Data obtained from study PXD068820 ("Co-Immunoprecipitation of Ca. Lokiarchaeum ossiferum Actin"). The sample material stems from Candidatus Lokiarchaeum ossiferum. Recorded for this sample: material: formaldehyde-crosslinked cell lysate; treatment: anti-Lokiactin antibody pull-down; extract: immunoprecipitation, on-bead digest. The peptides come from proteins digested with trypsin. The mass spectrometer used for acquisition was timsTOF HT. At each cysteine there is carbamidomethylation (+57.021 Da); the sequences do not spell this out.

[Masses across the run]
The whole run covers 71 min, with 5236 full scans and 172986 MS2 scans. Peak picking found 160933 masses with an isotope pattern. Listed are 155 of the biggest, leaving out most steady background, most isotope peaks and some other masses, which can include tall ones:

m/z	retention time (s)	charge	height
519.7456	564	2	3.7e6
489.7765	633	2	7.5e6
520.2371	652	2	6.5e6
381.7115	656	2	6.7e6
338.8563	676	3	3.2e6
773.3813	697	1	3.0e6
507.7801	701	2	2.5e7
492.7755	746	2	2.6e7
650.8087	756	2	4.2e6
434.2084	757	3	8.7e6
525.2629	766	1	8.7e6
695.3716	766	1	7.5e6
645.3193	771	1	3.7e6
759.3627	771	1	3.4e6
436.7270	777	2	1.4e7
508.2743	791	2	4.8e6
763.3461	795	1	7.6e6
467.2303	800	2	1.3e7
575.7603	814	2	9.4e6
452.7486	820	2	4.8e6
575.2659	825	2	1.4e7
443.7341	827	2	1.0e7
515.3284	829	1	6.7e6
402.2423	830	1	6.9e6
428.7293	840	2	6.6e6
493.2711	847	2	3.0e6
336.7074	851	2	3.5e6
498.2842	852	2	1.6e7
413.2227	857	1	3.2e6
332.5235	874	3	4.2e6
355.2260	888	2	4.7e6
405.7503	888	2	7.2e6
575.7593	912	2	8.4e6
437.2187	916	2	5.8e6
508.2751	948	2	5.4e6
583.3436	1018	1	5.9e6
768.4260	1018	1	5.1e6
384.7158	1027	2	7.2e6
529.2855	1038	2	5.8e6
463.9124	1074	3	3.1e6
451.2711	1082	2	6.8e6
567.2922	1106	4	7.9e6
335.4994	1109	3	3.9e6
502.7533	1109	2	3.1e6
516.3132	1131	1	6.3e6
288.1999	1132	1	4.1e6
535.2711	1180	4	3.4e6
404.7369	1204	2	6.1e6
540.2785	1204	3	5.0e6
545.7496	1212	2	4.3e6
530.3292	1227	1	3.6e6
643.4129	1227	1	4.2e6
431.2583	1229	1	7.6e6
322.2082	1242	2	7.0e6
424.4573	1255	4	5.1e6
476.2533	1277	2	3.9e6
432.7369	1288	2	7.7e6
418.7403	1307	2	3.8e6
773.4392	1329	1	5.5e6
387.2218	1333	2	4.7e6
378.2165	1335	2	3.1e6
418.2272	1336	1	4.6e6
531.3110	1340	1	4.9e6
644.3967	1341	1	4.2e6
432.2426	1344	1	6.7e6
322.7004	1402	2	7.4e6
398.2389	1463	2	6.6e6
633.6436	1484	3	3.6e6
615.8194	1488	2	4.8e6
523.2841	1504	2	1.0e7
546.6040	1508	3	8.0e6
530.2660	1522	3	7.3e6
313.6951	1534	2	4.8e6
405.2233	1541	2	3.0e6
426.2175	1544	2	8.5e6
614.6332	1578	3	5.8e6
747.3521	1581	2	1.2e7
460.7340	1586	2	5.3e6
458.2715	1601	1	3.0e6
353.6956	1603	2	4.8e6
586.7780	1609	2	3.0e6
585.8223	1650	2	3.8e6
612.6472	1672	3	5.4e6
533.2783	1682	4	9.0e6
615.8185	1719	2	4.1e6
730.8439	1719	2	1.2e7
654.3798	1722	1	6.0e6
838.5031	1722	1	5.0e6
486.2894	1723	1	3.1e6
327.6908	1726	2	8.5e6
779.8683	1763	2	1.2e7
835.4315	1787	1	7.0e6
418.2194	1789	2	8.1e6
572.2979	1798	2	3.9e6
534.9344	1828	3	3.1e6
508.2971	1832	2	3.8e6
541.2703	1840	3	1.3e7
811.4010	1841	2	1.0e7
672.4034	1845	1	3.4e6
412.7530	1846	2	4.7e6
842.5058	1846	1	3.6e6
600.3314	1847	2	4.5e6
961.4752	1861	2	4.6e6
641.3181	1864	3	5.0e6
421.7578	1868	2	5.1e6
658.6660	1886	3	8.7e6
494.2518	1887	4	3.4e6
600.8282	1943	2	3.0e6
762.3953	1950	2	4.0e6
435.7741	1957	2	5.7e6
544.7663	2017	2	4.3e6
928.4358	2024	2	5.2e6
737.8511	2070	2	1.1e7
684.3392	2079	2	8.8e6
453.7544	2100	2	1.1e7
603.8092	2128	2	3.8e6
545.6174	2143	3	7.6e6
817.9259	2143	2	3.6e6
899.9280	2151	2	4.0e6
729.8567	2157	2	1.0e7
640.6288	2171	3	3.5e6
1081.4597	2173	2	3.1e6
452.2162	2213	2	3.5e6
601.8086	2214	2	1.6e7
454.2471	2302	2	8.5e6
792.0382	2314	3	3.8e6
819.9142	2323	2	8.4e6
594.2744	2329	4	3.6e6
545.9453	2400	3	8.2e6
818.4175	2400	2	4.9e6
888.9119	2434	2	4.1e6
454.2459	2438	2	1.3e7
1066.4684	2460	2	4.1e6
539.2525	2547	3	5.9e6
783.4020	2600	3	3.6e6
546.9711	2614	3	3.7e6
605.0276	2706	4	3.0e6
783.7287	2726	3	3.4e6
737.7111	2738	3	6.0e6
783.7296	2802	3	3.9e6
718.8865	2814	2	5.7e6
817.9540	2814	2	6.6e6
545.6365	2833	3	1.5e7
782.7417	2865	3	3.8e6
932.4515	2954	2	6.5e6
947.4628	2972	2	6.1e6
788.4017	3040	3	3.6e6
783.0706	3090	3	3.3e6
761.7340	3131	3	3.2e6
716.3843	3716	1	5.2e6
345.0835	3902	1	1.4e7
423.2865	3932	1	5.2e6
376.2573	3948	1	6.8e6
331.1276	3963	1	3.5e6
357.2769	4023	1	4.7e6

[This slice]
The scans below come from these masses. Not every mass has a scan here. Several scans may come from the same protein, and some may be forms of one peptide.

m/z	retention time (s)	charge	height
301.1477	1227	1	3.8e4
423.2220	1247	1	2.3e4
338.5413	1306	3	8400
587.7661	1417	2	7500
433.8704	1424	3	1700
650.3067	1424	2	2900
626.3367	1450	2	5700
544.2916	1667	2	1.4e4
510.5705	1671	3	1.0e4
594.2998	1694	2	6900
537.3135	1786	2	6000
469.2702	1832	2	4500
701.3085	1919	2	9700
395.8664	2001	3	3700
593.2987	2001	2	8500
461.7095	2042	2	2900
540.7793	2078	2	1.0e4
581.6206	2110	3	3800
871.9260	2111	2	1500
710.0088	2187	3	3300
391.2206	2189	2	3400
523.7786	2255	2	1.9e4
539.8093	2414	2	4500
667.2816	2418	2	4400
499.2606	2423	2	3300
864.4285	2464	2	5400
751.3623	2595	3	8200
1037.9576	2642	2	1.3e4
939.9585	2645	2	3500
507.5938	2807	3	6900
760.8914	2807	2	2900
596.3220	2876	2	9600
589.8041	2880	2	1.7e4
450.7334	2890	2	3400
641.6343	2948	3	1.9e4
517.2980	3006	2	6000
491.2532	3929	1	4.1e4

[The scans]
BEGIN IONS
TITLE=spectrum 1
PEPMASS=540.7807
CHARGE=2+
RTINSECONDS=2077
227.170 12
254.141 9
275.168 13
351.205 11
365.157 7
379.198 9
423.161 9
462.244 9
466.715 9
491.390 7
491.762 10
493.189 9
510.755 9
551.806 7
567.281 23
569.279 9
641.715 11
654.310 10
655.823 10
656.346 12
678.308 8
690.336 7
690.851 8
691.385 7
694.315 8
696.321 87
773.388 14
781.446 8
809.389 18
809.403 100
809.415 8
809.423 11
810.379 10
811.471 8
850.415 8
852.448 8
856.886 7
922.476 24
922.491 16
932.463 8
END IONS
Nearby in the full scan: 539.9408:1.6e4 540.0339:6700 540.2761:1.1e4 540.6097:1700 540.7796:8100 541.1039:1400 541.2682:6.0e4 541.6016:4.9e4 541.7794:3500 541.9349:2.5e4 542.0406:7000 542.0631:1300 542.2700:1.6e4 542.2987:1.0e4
Leading candidate: ASLLEYEAGK
ID confidence: 0.99
From: Tetratricopeptide repeat protein (NEF87_004616, A0ABY6I0I9)
Assignments:
mz,ion
809.40,y7
696.32,y6
567.28,y5
922.49,y8
275.17,y3
678.31,y6-H2O

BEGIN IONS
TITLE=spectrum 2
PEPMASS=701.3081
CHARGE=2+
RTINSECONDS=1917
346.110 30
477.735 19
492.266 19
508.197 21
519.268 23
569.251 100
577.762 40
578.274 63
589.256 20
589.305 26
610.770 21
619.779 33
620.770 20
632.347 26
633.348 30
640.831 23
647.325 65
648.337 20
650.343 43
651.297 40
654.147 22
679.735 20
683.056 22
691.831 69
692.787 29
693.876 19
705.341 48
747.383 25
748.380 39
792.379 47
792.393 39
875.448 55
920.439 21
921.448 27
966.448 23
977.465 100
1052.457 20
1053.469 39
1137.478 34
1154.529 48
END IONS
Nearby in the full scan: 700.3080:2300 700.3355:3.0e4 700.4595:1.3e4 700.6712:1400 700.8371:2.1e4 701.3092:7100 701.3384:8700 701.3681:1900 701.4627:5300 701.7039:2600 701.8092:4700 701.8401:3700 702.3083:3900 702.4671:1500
Leading candidate: YTCGQCGTIWR
ID confidence: 0.99
From: Uncharacterized protein (NEF87_004098, A0ABY6HWA7)
Assignments:
mz,ion
977.47,y8
569.25,y9 2+
792.38,y6
1137.48,y9
619.78,y10 2+
692.79,p-NH3 2+
632.35,y5
920.44,y7
610.77,y10-H2O 2+

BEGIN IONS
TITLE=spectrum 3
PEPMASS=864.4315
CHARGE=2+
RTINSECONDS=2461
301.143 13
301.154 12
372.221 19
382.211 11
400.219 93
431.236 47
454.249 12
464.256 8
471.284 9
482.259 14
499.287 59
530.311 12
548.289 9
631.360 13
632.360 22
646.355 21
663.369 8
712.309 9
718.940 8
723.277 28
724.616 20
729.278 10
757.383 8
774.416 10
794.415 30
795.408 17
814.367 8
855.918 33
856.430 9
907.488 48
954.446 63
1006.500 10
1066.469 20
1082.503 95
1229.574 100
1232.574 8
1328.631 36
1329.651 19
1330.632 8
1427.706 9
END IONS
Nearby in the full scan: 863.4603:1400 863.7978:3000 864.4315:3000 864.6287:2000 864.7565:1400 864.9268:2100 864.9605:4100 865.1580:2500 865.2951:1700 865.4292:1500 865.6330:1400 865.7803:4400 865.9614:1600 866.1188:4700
Leading candidate: VSNVVFQCYTVAGQR
ID confidence: 0.99
From: Uncharacterized protein (NEF87_004594, A0ABY6HXQ7)
Assignments:
mz,ion
1229.57,y10
1082.50,y9
400.22,b4
954.45,y8
499.29,b5
431.24,y4
1328.63,y11
855.92,p-NH3 2+
794.42,y7
646.36,b6
372.22,a4
482.26,b5-NH3
301.15,b3
382.21,b4-H2O
774.42,b7
1427.71,y12
757.38,b7-NH3

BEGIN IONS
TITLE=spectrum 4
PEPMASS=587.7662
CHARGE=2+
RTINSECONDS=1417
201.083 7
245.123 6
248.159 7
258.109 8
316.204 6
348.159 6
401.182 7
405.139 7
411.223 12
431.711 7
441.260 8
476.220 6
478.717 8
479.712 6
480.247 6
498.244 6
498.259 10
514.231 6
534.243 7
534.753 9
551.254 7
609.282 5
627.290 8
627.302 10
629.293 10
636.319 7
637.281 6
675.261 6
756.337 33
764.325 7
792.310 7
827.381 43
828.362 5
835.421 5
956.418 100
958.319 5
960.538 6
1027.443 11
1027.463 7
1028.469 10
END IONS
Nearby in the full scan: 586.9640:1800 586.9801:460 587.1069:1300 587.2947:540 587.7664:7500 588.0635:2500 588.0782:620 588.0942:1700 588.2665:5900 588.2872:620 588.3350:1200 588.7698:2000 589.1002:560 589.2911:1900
Leading candidate: FAEAEESYTK
ID confidence: 0.99
From: Cell division coordinator CpoB (NEF87_003542, A0ABY6HY65)
Assignments:
mz,ion
956.42,y8
827.38,y7
756.34,y6
411.22,y3
498.26,y4
627.30,y5
478.72,y8 2+
401.18,b4-H2O
1027.46,y9
764.33,b7
248.16,y2
514.23,y9 2+
348.16,b3
480.25,y4-H2O
609.28,y5-H2O

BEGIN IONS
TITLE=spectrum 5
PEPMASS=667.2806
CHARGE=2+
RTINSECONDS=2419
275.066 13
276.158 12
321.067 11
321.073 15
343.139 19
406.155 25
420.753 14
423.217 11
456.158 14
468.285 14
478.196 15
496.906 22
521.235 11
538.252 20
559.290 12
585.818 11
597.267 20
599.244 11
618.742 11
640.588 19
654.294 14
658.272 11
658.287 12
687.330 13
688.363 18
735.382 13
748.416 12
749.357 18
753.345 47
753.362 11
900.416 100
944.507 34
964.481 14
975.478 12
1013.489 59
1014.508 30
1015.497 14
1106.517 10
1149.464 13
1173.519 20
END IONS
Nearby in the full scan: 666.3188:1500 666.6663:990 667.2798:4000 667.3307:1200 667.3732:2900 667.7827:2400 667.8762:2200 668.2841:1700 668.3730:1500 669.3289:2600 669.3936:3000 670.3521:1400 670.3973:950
Leading candidate: CCIFTNDFEK
ID confidence: 0.99
From: Tetratricopeptide repeat protein (NEF87_004616, A0ABY6I0I9)
Assignments:
mz,ion
900.42,y7
1013.49,y8
753.35,y6
406.16,a3
538.25,y4
1173.52,y9
478.20,internal-FTND
276.16,y2
321.07,b2
658.27,p-H2O 2+
423.22,y3

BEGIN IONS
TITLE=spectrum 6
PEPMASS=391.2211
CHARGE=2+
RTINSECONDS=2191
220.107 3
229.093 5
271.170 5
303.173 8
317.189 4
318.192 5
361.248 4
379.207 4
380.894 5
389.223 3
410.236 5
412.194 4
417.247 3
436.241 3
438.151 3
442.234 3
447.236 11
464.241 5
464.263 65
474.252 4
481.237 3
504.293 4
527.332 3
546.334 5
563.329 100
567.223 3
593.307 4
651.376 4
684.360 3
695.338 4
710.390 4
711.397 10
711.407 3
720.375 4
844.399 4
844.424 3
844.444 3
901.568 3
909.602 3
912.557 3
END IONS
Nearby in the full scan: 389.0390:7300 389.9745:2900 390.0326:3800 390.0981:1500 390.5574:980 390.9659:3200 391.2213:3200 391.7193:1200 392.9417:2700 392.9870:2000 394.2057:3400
Leading candidate: AFVFAAR
ID confidence: 0.90
From: Uncharacterized protein (NEF87_004594, A0ABY6HXQ7)
Assignments:
mz,ion
563.33,y5
464.26,y4
447.24,b4-H2O
317.19,y3
710.39,y6

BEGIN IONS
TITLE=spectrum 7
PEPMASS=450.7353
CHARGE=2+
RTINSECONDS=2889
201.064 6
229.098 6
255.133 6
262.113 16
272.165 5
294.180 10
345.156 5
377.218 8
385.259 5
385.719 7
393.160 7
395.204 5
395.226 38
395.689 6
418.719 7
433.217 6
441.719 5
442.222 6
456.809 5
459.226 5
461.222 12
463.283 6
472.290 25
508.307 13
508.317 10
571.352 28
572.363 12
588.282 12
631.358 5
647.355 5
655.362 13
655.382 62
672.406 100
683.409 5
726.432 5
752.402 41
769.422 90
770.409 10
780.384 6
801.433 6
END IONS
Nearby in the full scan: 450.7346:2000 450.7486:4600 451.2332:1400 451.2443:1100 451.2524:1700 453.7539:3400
Leading candidate: MNFLTFK
ID confidence: 0.98
From: Uncharacterized protein (NEF87_002365, A0ABY6HRD8)
Assignments:
mz,ion
769.42,y6
655.38,y5
752.40,y6-NH3
395.23,y3
294.18,y2
508.32,y4
377.22,y3-H2O
393.16,b3
442.22,p-NH3 2+

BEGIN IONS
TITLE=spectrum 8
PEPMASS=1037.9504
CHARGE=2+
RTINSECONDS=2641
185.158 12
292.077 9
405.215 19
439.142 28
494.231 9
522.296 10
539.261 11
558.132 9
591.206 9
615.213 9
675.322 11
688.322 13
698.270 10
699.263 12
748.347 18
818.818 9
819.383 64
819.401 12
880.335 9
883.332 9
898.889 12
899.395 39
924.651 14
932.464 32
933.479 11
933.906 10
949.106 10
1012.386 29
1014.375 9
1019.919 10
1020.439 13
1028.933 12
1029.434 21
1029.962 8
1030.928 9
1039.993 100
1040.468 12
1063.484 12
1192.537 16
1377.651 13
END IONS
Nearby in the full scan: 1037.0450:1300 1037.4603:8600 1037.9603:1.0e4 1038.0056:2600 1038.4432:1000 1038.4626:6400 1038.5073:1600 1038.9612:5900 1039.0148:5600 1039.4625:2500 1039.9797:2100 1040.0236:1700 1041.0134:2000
Leading candidate: FMCSTAGQEMIADDLNSGK
ID confidence: 0.99
From: CoB--CoM heterodisulfide reductase iron-sulfur subunit A (NEF87_002030, A0ABY6HQG4)
Assignments:
mz,ion
819.38,y8
932.46,y9
1012.39,b9
439.14,b3
1029.43,p-NH3 2+
405.22,y4
748.35,y7
1192.54,y11
1377.65,y13
1028.93,p-H2O 2+
898.89,y17 2+
698.27,b6
883.33,b8
292.08,internal-MC

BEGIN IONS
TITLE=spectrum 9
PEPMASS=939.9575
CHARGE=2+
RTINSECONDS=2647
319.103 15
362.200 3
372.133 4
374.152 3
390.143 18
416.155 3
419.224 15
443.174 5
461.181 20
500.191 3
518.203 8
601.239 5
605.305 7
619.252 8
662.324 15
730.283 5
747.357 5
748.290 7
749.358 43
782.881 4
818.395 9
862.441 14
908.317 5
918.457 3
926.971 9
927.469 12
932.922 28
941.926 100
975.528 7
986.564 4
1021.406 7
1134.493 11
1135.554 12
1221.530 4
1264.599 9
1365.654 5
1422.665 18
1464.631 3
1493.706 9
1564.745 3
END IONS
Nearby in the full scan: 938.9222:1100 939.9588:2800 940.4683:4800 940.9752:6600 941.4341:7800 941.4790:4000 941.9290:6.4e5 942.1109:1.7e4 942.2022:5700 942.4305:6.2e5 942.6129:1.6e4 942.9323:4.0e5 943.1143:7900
Leading candidate: MDSNMNTVVIDGVVTQR
ID confidence: 0.60
From: DNA primase DnaG (dnaG, A0ABY6HNB0), if the peptide is right
Assignments:
mz,ion
986.56,y9

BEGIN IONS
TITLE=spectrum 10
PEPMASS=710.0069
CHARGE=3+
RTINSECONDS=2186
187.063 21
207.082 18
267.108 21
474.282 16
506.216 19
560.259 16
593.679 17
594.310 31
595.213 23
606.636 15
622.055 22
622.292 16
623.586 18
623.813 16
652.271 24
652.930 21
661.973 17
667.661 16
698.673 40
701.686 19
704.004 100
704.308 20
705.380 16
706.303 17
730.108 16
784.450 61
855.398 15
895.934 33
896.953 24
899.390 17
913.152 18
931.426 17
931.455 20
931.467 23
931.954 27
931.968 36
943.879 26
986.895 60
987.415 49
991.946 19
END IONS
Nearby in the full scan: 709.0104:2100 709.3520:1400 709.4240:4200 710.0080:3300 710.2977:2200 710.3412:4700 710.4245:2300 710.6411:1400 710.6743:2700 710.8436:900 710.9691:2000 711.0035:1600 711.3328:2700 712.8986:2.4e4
Leading candidate: EHASWVNMHDHPGALDIAK
ID confidence: 0.60
From: CoB--CoM heterodisulfide reductase iron-sulfur subunit A (NEF87_002030, A0ABY6HQG4), if the peptide is right
Assignments:
mz,ion
704.00,p-H2O 3+
784.45,y8
895.93,y16 2+
931.95,y17 2+ 13C
267.11,b2
931.46,y17 2+
899.39,b16 2+

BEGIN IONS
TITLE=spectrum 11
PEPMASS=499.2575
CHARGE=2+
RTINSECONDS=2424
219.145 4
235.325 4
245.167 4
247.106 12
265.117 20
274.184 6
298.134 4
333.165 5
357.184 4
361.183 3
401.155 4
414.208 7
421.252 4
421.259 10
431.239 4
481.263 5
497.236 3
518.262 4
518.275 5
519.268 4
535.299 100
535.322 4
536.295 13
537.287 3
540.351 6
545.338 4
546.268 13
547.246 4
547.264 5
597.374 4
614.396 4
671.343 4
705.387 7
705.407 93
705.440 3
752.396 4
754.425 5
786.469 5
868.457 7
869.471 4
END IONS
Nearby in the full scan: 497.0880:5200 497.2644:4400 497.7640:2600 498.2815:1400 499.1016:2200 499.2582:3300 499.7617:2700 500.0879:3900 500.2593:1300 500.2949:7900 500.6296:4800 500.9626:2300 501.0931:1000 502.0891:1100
Leading candidate: EYGINFVR
ID confidence: 0.99
From: CoB--CoM heterodisulfide reductase iron-sulfur subunit A (NEF87_002030, A0ABY6HQG4)
Assignments:
mz,ion
535.30,y4
705.41,y6
265.12,a2
421.26,y3
868.46,y7
274.18,y2
518.28,y4-NH3

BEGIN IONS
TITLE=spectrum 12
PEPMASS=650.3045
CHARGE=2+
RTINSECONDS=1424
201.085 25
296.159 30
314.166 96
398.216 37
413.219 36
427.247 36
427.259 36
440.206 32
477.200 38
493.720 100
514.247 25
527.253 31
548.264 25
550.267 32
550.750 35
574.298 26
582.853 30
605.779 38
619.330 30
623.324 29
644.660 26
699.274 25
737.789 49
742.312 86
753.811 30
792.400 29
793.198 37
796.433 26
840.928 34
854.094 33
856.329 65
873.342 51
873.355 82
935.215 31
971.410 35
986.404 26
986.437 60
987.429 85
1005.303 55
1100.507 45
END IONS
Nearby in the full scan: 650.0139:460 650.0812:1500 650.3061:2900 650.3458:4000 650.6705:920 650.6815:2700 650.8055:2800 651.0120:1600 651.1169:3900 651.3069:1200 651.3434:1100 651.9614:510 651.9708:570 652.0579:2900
Leading candidate: AEILMDNDNHK
ID confidence: 0.99
From: Tetratricopeptide repeat protein (NEF87_004616, A0ABY6I0I9)
Assignments:
mz,ion
493.72,y8 2+
314.17,b3
742.31,y6
873.36,y7
856.33,y7-NH3
986.44,y8
605.78,y10-H2O 2+
398.22,y3
427.26,b4
550.27,y9 2+
296.16,b3-H2O
201.09,b2

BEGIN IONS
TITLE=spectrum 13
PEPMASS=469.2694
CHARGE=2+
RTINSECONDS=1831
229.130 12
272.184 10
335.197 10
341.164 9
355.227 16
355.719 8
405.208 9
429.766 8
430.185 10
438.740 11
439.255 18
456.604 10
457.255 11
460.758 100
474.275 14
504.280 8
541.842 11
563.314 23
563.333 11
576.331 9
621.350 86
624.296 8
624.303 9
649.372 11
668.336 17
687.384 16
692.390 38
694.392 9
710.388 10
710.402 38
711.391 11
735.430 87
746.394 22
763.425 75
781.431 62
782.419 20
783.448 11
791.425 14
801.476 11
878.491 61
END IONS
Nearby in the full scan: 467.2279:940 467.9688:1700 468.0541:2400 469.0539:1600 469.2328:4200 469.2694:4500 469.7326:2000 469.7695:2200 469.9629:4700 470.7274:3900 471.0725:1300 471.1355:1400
Leading candidate: RAFVFAAR
ID confidence: 0.99
From: Uncharacterized protein (NEF87_004594, A0ABY6HXQ7)
Assignments:
mz,ion
460.76,p-NH3 2+
735.43,a7
621.35,b5
763.43,b7
781.43,y7
692.39,b6
710.40,y6
746.39,b7-NH3
474.28,b4
229.13,y2-NH3
563.33,y5
457.26,b4-NH3

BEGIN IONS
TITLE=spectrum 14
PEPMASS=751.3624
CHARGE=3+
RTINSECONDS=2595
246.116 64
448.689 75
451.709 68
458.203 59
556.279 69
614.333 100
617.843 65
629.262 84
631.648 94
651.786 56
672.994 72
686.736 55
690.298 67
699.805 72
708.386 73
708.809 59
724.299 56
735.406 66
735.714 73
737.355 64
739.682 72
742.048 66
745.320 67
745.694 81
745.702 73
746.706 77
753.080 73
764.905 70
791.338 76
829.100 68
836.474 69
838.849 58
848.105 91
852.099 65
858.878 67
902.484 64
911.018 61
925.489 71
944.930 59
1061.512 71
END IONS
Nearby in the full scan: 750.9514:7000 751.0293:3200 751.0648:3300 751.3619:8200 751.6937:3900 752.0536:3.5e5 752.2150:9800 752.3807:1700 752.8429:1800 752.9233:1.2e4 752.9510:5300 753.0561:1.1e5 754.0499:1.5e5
Leading candidate: ETEDREHQIYDYPPIFAK selected as M+1
ID confidence: 0.40
From: Uncharacterized protein (NEF87_004098, A0ABY6HWA7), if the peptide is right
Assignments:
mz,ion
699.81,b11-H2O 2+
1061.51,y17 2+
708.81,b11 2+
838.85,b13 2+

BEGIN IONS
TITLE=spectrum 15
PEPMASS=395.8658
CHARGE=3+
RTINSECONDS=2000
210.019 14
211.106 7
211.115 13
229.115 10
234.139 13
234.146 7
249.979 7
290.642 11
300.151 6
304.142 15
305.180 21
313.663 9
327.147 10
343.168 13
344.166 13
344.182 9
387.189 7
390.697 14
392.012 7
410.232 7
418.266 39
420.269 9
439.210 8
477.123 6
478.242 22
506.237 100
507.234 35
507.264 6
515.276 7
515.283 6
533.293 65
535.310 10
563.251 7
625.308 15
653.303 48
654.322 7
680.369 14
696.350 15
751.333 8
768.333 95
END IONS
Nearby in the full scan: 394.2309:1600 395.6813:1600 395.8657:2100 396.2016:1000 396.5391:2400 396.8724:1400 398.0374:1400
Leading candidate: ARDYFDIASK
ID confidence: 0.99
From: Tetratricopeptide repeat protein (NEF87_004616, A0ABY6I0I9)
Assignments:
mz,ion
506.24,b4
768.33,b6
533.29,y5
653.30,b5
418.27,y4
478.24,a4
305.18,y3
625.31,a5
680.37,y6
211.12,b2-NH3
343.17,b3
234.15,y2
387.19,internal-DIAS
515.28,y5-H2O

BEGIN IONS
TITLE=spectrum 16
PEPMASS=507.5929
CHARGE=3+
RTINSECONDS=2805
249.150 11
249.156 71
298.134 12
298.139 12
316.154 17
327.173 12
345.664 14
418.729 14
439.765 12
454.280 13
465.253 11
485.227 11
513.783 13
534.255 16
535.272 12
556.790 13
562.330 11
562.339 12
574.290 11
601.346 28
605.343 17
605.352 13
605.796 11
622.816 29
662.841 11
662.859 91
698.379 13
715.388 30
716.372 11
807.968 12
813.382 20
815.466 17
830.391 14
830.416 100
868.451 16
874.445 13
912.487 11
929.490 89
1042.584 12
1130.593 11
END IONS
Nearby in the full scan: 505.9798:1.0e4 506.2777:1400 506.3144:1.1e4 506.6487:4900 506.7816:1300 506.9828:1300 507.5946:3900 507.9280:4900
Leading candidate: YIDSIVDNFGIHK
ID confidence: 0.99
From: Tetratricopeptide repeat protein (NEF87_004616, A0ABY6I0I9)
Assignments:
mz,ion
830.42,y7
929.49,y8
249.16,a2
715.39,y6
622.82,y11 2+
601.35,y5
813.38,y7-NH3
316.15,internal-IDS
556.79,y10-NH3 2+
454.28,y4
298.14,internal-IDS-H2O
1042.58,y9
465.25,y8 2+
574.29,b5-H2O

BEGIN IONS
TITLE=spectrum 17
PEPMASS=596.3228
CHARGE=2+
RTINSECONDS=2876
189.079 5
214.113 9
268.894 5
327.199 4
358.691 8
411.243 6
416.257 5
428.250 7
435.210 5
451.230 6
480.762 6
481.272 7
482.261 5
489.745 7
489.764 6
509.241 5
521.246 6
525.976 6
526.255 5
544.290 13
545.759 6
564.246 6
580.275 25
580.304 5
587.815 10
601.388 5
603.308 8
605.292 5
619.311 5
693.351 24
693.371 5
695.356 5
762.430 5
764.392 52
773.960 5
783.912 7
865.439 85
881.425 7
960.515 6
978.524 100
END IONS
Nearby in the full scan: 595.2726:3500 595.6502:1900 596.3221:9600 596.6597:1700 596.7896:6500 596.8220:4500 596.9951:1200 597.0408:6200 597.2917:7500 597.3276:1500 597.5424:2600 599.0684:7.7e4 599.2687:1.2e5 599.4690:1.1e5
Leading candidate: NVLTAIEFER
ID confidence: 0.99
From: CoB--CoM heterodisulfide reductase iron-sulfur subunit A (NEF87_002030, A0ABY6HQG4)
Assignments:
mz,ion
978.52,y8
865.44,y7
764.39,y6
580.28,y4
693.35,y5
587.82,p-NH3 2+
428.25,b4
481.27,b5-H2O
489.76,y8 2+
960.52,y8-H2O
451.23,y3
480.76,y8-H2O 2+
482.26,b5-NH3
327.20,b3

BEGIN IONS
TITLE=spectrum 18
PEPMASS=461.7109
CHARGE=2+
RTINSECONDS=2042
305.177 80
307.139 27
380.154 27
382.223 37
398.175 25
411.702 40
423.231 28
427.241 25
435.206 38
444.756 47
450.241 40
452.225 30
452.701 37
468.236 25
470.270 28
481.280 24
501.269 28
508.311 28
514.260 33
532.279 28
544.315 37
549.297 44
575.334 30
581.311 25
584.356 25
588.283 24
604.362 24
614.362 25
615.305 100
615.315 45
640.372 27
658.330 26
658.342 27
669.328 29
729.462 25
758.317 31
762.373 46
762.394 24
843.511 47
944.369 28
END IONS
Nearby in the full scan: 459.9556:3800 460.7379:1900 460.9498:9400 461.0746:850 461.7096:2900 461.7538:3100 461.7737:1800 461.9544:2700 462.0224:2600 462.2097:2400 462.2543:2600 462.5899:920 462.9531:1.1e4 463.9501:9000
Leading candidate: CFFYSAK
ID confidence: 0.80
From: Tetratricopeptide repeat protein (NEF87_004616, A0ABY6I0I9), if the peptide is right
Assignments:
mz,ion
305.18,y3
762.37,y6
615.32,y5
450.24,y4-H2O
452.70,p-H2O 2+
468.24,y4

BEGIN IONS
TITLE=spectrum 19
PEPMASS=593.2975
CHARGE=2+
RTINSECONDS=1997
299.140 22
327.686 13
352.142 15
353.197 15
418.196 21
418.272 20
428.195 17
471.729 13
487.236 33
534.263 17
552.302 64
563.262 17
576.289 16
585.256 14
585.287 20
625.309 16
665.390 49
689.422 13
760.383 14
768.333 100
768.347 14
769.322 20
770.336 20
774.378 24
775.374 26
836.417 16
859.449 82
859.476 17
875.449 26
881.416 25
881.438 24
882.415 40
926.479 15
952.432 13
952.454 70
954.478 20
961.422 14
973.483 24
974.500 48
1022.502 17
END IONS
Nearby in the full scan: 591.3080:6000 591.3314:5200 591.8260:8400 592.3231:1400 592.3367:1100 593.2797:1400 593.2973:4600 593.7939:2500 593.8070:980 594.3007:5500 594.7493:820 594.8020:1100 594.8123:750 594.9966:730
Leading candidate: ARDYFDIASK
ID confidence: 0.90
From: Tetratricopeptide repeat protein (NEF87_004616, A0ABY6I0I9)
Assignments:
mz,ion
768.33,b6
952.45,b8
881.42,b7
418.27,y4

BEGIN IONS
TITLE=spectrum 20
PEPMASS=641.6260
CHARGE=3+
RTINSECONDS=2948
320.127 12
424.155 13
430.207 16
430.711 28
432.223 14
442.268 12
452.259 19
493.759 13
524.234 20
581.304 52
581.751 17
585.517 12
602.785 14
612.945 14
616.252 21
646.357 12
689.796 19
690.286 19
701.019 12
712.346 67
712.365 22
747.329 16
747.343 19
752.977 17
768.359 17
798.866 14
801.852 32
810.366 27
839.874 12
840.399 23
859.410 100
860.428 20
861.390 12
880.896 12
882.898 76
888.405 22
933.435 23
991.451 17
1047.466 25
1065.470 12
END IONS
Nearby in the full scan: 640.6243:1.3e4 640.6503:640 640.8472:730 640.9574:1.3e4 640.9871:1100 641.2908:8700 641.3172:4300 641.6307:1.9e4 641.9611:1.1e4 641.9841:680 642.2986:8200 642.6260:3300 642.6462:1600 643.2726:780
Leading candidate: FGVQLTDDGMFMEAHPK
ID confidence: 0.99
From: CoB--CoM heterodisulfide reductase iron-sulfur subunit A (NEF87_002030, A0ABY6HQG4)
Assignments:
mz,ion
859.41,y7
712.35,y6
581.30,y5
801.85,y14-NH3 2+
810.37,y14 2+
1047.47,y9
933.44,b9
888.41,y16 2+
524.23,y9 2+
452.26,y4
689.80,y12 2+
581.75,y10 2+
430.21,y7 2+
432.22,b4
442.27,internal-VQLT
646.36,b6

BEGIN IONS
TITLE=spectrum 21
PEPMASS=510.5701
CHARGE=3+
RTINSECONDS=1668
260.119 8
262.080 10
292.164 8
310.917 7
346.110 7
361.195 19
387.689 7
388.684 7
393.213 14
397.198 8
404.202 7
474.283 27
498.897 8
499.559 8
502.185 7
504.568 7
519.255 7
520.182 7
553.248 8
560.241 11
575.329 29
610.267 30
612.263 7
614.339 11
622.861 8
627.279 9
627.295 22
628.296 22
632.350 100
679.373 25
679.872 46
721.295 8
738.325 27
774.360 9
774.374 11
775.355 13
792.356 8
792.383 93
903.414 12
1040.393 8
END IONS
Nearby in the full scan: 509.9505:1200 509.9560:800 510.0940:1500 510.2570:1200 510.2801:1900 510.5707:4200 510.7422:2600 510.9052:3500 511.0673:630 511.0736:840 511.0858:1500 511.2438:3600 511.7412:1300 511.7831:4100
Leading candidate: KYTCGQCGTIWR
ID confidence: 0.99
From: Uncharacterized protein (NEF87_004098, A0ABY6HWA7)
Assignments:
mz,ion
632.35,y5
792.38,y6
610.27,b5
575.33,y4
474.28,y3
738.33,b6
361.20,y2
393.21,b3
775.36,y6-NH3
903.41,y7-NH3
774.37,y6-H2O
614.34,y5-H2O
560.24,y9-H2O 2+
553.25,b4
292.16,b2
721.30,b6-NH3
387.69,y6-H2O 2+
504.57,p-H2O 3+

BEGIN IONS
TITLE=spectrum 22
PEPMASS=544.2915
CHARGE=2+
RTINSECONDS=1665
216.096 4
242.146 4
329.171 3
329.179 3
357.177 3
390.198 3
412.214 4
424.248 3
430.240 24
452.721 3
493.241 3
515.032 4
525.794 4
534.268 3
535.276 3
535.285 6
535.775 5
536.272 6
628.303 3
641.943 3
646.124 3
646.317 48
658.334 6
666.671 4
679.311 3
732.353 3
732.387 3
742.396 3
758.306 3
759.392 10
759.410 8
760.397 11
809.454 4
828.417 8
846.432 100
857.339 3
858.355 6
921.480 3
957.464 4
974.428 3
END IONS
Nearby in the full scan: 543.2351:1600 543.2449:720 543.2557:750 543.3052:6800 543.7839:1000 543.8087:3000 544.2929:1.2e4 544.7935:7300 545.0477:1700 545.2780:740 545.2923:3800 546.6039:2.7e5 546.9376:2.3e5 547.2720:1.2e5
Leading candidate: LQSITDPTGR
ID confidence: 0.90
From: Uncharacterized protein (NEF87_004594, A0ABY6HXQ7)
Assignments:
mz,ion
846.43,y8
646.32,y6
430.24,y4
759.39,y7
828.42,y8-H2O
658.33,b6
535.29,p-H2O 2+
535.78,p-NH3 2+
216.10,internal-QS
957.46,y9-NH3
242.15,b2
329.18,b3
628.30,y6-H2O
424.25,b4-H2O

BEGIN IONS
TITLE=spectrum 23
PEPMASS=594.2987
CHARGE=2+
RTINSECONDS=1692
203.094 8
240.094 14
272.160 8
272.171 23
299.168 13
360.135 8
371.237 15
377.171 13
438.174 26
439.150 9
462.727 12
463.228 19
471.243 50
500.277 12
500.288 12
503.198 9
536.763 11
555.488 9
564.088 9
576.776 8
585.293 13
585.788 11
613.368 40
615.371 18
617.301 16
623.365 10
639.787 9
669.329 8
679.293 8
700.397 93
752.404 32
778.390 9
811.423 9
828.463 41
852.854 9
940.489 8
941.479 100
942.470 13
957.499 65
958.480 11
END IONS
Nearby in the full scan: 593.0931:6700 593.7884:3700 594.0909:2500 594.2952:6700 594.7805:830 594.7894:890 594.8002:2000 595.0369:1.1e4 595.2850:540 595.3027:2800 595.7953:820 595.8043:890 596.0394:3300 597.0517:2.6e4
Leading candidate: TEEQSIEVPR
ID confidence: 0.99
From: Uncharacterized protein (NEF87_002365, A0ABY6HRD8)
Assignments:
mz,ion
700.40,y6
957.50,y8
828.46,y7
613.37,y5
272.17,y2
371.24,y3
585.29,p-H2O 2+
500.29,y4
585.79,p-NH3 2+
811.42,y7-NH3
360.14,b3
940.49,y8-NH3

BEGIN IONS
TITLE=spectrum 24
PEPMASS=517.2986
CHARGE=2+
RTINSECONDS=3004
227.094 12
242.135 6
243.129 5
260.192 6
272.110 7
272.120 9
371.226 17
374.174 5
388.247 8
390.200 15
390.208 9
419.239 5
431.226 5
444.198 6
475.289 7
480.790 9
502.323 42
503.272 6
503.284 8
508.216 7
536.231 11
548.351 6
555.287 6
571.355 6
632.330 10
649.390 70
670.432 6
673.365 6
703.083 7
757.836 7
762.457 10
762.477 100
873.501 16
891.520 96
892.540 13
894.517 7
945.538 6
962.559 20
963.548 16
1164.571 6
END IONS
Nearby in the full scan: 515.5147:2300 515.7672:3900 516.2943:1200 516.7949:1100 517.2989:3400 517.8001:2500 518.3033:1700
Leading candidate: AAELFLELK
ID confidence: 0.99
From: Tetratricopeptide repeat protein (NEF87_004616, A0ABY6I0I9)
Assignments:
mz,ion
762.48,y6
891.52,y7
649.39,y5
502.32,y4
962.56,y8
371.23,y3-H2O
873.50,y7-H2O
390.20,internal-ELF
272.12,b3
503.28,internal-ELFL
260.19,y2
945.54,y8-NH3

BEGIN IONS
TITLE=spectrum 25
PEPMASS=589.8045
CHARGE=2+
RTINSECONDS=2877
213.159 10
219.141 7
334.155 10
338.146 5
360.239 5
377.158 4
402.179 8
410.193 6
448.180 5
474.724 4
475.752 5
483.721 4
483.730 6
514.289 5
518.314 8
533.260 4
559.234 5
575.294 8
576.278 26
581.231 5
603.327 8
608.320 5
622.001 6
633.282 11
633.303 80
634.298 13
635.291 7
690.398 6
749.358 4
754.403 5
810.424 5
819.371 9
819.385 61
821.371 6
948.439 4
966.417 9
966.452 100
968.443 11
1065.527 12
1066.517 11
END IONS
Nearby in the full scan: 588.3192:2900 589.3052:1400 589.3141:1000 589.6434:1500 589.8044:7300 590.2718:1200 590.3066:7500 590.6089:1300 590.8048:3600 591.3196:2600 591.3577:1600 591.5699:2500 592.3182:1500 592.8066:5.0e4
Leading candidate: IVFWGPSMGGK
ID confidence: 0.99
From: Uncharacterized protein (NEF87_004594, A0ABY6HXQ7)
Assignments:
mz,ion
966.45,y9
633.30,y7
819.39,y8
576.28,y6
1065.53,y10
213.16,b2
334.16,internal-FW
603.33,b5
483.73,y9 2+
410.19,y8 2+
474.72,y9-H2O 2+
948.44,y9-H2O
533.26,y10 2+

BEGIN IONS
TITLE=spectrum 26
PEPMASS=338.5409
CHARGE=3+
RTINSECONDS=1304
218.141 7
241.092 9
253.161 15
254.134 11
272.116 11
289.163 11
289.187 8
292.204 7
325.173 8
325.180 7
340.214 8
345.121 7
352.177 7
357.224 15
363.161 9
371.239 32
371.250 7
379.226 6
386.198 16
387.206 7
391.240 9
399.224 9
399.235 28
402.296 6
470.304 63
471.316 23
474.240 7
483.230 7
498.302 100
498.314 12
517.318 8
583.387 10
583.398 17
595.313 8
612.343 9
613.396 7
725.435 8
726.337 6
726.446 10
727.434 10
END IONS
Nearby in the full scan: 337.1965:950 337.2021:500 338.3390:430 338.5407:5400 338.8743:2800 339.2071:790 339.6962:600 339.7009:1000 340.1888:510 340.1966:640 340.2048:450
Leading candidate: IREVLNAAK
ID confidence: 0.80
From: Uncharacterized protein (NEF87_004594, A0ABY6HXQ7), if the peptide is right
Assignments:
mz,ion
498.30,b4
371.24,a3
399.24,b3
386.20,y4-NH3
725.44,b6
289.19,y3

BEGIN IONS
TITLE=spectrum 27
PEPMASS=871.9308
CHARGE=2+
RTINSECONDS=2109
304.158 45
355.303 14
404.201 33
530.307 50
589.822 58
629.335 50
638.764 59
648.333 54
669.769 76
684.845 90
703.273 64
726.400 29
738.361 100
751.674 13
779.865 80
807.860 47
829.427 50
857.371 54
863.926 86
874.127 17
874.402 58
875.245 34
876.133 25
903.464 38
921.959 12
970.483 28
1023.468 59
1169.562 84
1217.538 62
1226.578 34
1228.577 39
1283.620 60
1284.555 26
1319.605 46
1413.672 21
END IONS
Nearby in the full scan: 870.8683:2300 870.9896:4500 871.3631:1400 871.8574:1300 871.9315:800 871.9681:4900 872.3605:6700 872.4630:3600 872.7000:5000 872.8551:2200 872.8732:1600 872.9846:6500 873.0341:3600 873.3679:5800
Leading candidate: AIQFGGAENEAETLHR
ID confidence: 0.90
From: Cell division coordinator CpoB (NEF87_003542, A0ABY6HY65)
Assignments:
mz,ion
1169.56,y10
779.87,y14 2+
1217.54,b12
1283.62,y12
1226.58,y11
726.40,y6
1413.67,b14-H2O

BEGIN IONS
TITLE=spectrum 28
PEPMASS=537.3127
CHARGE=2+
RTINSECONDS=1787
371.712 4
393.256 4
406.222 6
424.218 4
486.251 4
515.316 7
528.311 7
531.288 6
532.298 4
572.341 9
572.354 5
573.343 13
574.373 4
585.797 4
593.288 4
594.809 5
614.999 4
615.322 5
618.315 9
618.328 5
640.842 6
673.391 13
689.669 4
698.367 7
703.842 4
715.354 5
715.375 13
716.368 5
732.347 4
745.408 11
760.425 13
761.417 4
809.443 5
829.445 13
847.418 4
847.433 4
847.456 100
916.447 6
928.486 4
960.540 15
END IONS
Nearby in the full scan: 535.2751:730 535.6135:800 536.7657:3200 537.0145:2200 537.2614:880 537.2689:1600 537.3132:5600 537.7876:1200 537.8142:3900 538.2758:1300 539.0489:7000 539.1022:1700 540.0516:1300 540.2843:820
Leading candidate: ILSSTGPTLGK
ID confidence: 0.90
Alternative assignments: LLSSTGPTLGK, probability 0.10
From: CoB--CoM heterodisulfide reductase iron-sulfur subunit A (NEF87_002030, A0ABY6HQG4)
Assignments, taking the likeliest candidate:
mz,ion
847.46,y9
960.54,y10
760.43,y8
673.39,y7
829.45,y9-H2O
572.34,y6
515.32,y5
528.31,p-H2O 2+
371.71,y8-H2O 2+

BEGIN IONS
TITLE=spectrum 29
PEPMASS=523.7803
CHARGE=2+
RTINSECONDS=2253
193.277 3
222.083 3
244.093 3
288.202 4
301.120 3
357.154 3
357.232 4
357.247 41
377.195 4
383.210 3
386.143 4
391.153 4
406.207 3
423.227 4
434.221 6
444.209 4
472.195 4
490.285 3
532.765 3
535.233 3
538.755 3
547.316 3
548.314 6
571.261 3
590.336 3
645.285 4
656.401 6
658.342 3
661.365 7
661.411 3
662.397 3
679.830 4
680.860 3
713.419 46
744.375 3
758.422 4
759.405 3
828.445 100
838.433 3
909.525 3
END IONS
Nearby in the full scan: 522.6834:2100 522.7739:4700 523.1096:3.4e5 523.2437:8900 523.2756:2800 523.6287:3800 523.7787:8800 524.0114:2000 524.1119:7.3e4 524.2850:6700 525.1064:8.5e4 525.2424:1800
Leading candidate: AFDGGEIPIK
ID confidence: 0.90
From: Tetratricopeptide repeat protein (NEF87_004616, A0ABY6I0I9)
Assignments:
mz,ion
828.45,y8
713.42,y7
357.25,y3
656.40,y6
406.21,y8-NH3 2+
244.09,internal-GGE

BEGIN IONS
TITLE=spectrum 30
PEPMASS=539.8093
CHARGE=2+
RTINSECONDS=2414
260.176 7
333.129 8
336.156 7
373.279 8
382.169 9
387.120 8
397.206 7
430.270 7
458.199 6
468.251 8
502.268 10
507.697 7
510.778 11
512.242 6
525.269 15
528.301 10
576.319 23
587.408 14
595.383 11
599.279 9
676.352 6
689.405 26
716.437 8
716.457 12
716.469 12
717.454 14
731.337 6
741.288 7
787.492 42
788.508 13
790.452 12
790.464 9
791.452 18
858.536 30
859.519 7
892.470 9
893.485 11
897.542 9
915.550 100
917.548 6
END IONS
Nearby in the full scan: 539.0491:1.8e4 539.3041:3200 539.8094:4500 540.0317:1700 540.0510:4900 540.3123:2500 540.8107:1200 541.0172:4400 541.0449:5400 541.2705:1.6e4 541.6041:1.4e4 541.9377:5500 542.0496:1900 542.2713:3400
Leading candidate: YGAAETLLIK
ID confidence: 0.99
From: Tetratricopeptide repeat protein (NEF87_004616, A0ABY6I0I9)
Assignments:
mz,ion
915.55,y9
787.49,y7
858.54,y8
587.41,y5
716.46,y6
897.54,y9-H2O
373.28,y3

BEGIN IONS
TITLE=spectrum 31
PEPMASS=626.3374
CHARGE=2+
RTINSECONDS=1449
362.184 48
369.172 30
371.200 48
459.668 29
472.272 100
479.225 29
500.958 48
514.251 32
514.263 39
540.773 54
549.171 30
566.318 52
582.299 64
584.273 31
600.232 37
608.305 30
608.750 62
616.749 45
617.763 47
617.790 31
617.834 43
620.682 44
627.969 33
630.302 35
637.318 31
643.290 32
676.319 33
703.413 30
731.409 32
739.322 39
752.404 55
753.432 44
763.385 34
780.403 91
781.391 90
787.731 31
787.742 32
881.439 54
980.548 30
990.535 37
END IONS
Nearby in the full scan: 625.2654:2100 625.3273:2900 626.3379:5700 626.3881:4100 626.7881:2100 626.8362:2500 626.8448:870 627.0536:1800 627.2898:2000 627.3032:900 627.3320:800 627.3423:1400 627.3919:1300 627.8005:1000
Leading candidate: RDVPNPTPIDK
ID confidence: 0.99
From: Uncharacterized protein (NEF87_004594, A0ABY6HXQ7)
Assignments:
mz,ion
472.27,y4
780.40,b7
582.30,b5
752.40,a7
371.20,b3
617.83,p-NH3 2+
990.54,b9
763.39,b7-NH3
980.55,y9

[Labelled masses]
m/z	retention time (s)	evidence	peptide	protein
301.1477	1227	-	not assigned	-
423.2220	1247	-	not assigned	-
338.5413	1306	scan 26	IREVLNAAK (uncertain)	Uncharacterized protein (A0ABY6HXQ7), if the peptide is right
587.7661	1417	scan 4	FAEAEESYTK	Cell division coordinator CpoB (A0ABY6HY65)
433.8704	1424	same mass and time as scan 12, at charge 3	AEILMDNDNHK	Tetratricopeptide repeat protein (A0ABY6I0I9)
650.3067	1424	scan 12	AEILMDNDNHK	Tetratricopeptide repeat protein (A0ABY6I0I9)
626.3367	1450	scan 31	RDVPNPTPIDK	Uncharacterized protein (A0ABY6HXQ7)
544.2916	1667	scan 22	LQSITDPTGR	Uncharacterized protein (A0ABY6HXQ7)
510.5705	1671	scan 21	KYTCGQCGTIWR	Uncharacterized protein (A0ABY6HWA7)
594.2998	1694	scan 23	TEEQSIEVPR	Uncharacterized protein (A0ABY6HRD8)
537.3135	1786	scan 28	ILSSTGPTLGK	CoB--CoM heterodisulfide reductase iron-sulfur subunit A (A0ABY6HQG4)
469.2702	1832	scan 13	RAFVFAAR	Uncharacterized protein (A0ABY6HXQ7)
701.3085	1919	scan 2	YTCGQCGTIWR	Uncharacterized protein (A0ABY6HWA7)
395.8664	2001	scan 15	ARDYFDIASK	Tetratricopeptide repeat protein (A0ABY6I0I9)
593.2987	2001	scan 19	ARDYFDIASK	Tetratricopeptide repeat protein (A0ABY6I0I9)
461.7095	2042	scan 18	CFFYSAK (uncertain)	Tetratricopeptide repeat protein (A0ABY6I0I9), if the peptide is right
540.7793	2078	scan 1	ASLLEYEAGK	Tetratricopeptide repeat protein (A0ABY6I0I9)
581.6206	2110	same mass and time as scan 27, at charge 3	AIQFGGAENEAETLHR	Cell division coordinator CpoB (A0ABY6HY65)
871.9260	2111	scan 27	AIQFGGAENEAETLHR	Cell division coordinator CpoB (A0ABY6HY65)
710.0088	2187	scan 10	EHASWVNMHDHPGALDIAK (uncertain)	CoB--CoM heterodisulfide reductase iron-sulfur subunit A (A0ABY6HQG4), if the peptide is right
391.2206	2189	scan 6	AFVFAAR	Uncharacterized protein (A0ABY6HXQ7)
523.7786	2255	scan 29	AFDGGEIPIK	Tetratricopeptide repeat protein (A0ABY6I0I9)
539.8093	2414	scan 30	YGAAETLLIK	Tetratricopeptide repeat protein (A0ABY6I0I9)
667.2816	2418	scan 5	CCIFTNDFEK	Tetratricopeptide repeat protein (A0ABY6I0I9)
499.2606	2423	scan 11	EYGINFVR	CoB--CoM heterodisulfide reductase iron-sulfur subunit A (A0ABY6HQG4)
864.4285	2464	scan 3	VSNVVFQCYTVAGQR	Uncharacterized protein (A0ABY6HXQ7)
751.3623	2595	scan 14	ETEDREHQIYDYPPIFAK selected as M+1 (only a guess)	Uncharacterized protein (A0ABY6HWA7), if the peptide is right
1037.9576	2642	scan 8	FMCSTAGQEMIADDLNSGK	CoB--CoM heterodisulfide reductase iron-sulfur subunit A (A0ABY6HQG4)
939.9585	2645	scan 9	MDSNMNTVVIDGVVTQR (uncertain)	dnaG, if the peptide is right
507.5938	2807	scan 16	YIDSIVDNFGIHK	Tetratricopeptide repeat protein (A0ABY6I0I9)
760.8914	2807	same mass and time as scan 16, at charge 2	YIDSIVDNFGIHK	Tetratricopeptide repeat protein (A0ABY6I0I9)
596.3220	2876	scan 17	NVLTAIEFER	CoB--CoM heterodisulfide reductase iron-sulfur subunit A (A0ABY6HQG4)
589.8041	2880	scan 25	IVFWGPSMGGK	Uncharacterized protein (A0ABY6HXQ7)
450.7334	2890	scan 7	MNFLTFK	Uncharacterized protein (A0ABY6HRD8)
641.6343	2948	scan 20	FGVQLTDDGMFMEAHPK	CoB--CoM heterodisulfide reductase iron-sulfur subunit A (A0ABY6HQG4)
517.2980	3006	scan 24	AAELFLELK	Tetratricopeptide repeat protein (A0ABY6I0I9)
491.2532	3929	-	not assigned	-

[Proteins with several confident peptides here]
- Scans 1, 5, 12, 15, 16, 19, 24, 29 and 30: 8 peptides of Tetratricopeptide repeat protein (NEF87_004616, A0ABY6I0I9). These scans cover residues 18-28, 37-45, 73-102, 175-197 and 406-415 of its 441 residues. Scan 18 may belong here too.
- Scans 2 and 21: 2 peptides of Uncharacterized protein (NEF87_004098, A0ABY6HWA7). These scans cover residues 46-57 of its 62 residues. Scan 14 may belong here too.
- Scans 3, 6, 13, 22, 25 and 31: 6 peptides of Uncharacterized protein (NEF87_004594, A0ABY6HXQ7). These scans cover residues 15-25, 43-52, 63-77, 141-151 and 179-186 of its 209 residues. Scan 26 may belong here too.
- Scans 4 and 27: 2 peptides of Cell division coordinator CpoB (NEF87_003542, A0ABY6HY65). These scans cover residues 54-63 and 132-147 of its 224 residues.
- Scans 7 and 23: 2 peptides of Uncharacterized protein (NEF87_002365, A0ABY6HRD8). These scans cover residues 1-7 and 227-236 of its 341 residues.
- Scans 8, 11, 17, 20 and 28: 5 peptides of CoB--CoM heterodisulfide reductase iron-sulfur subunit A (NEF87_002030, A0ABY6HQG4). These scans cover residues 47-65, 350-370, 450-457 and 510-526 of its 661 residues. Scan 10 may belong here too.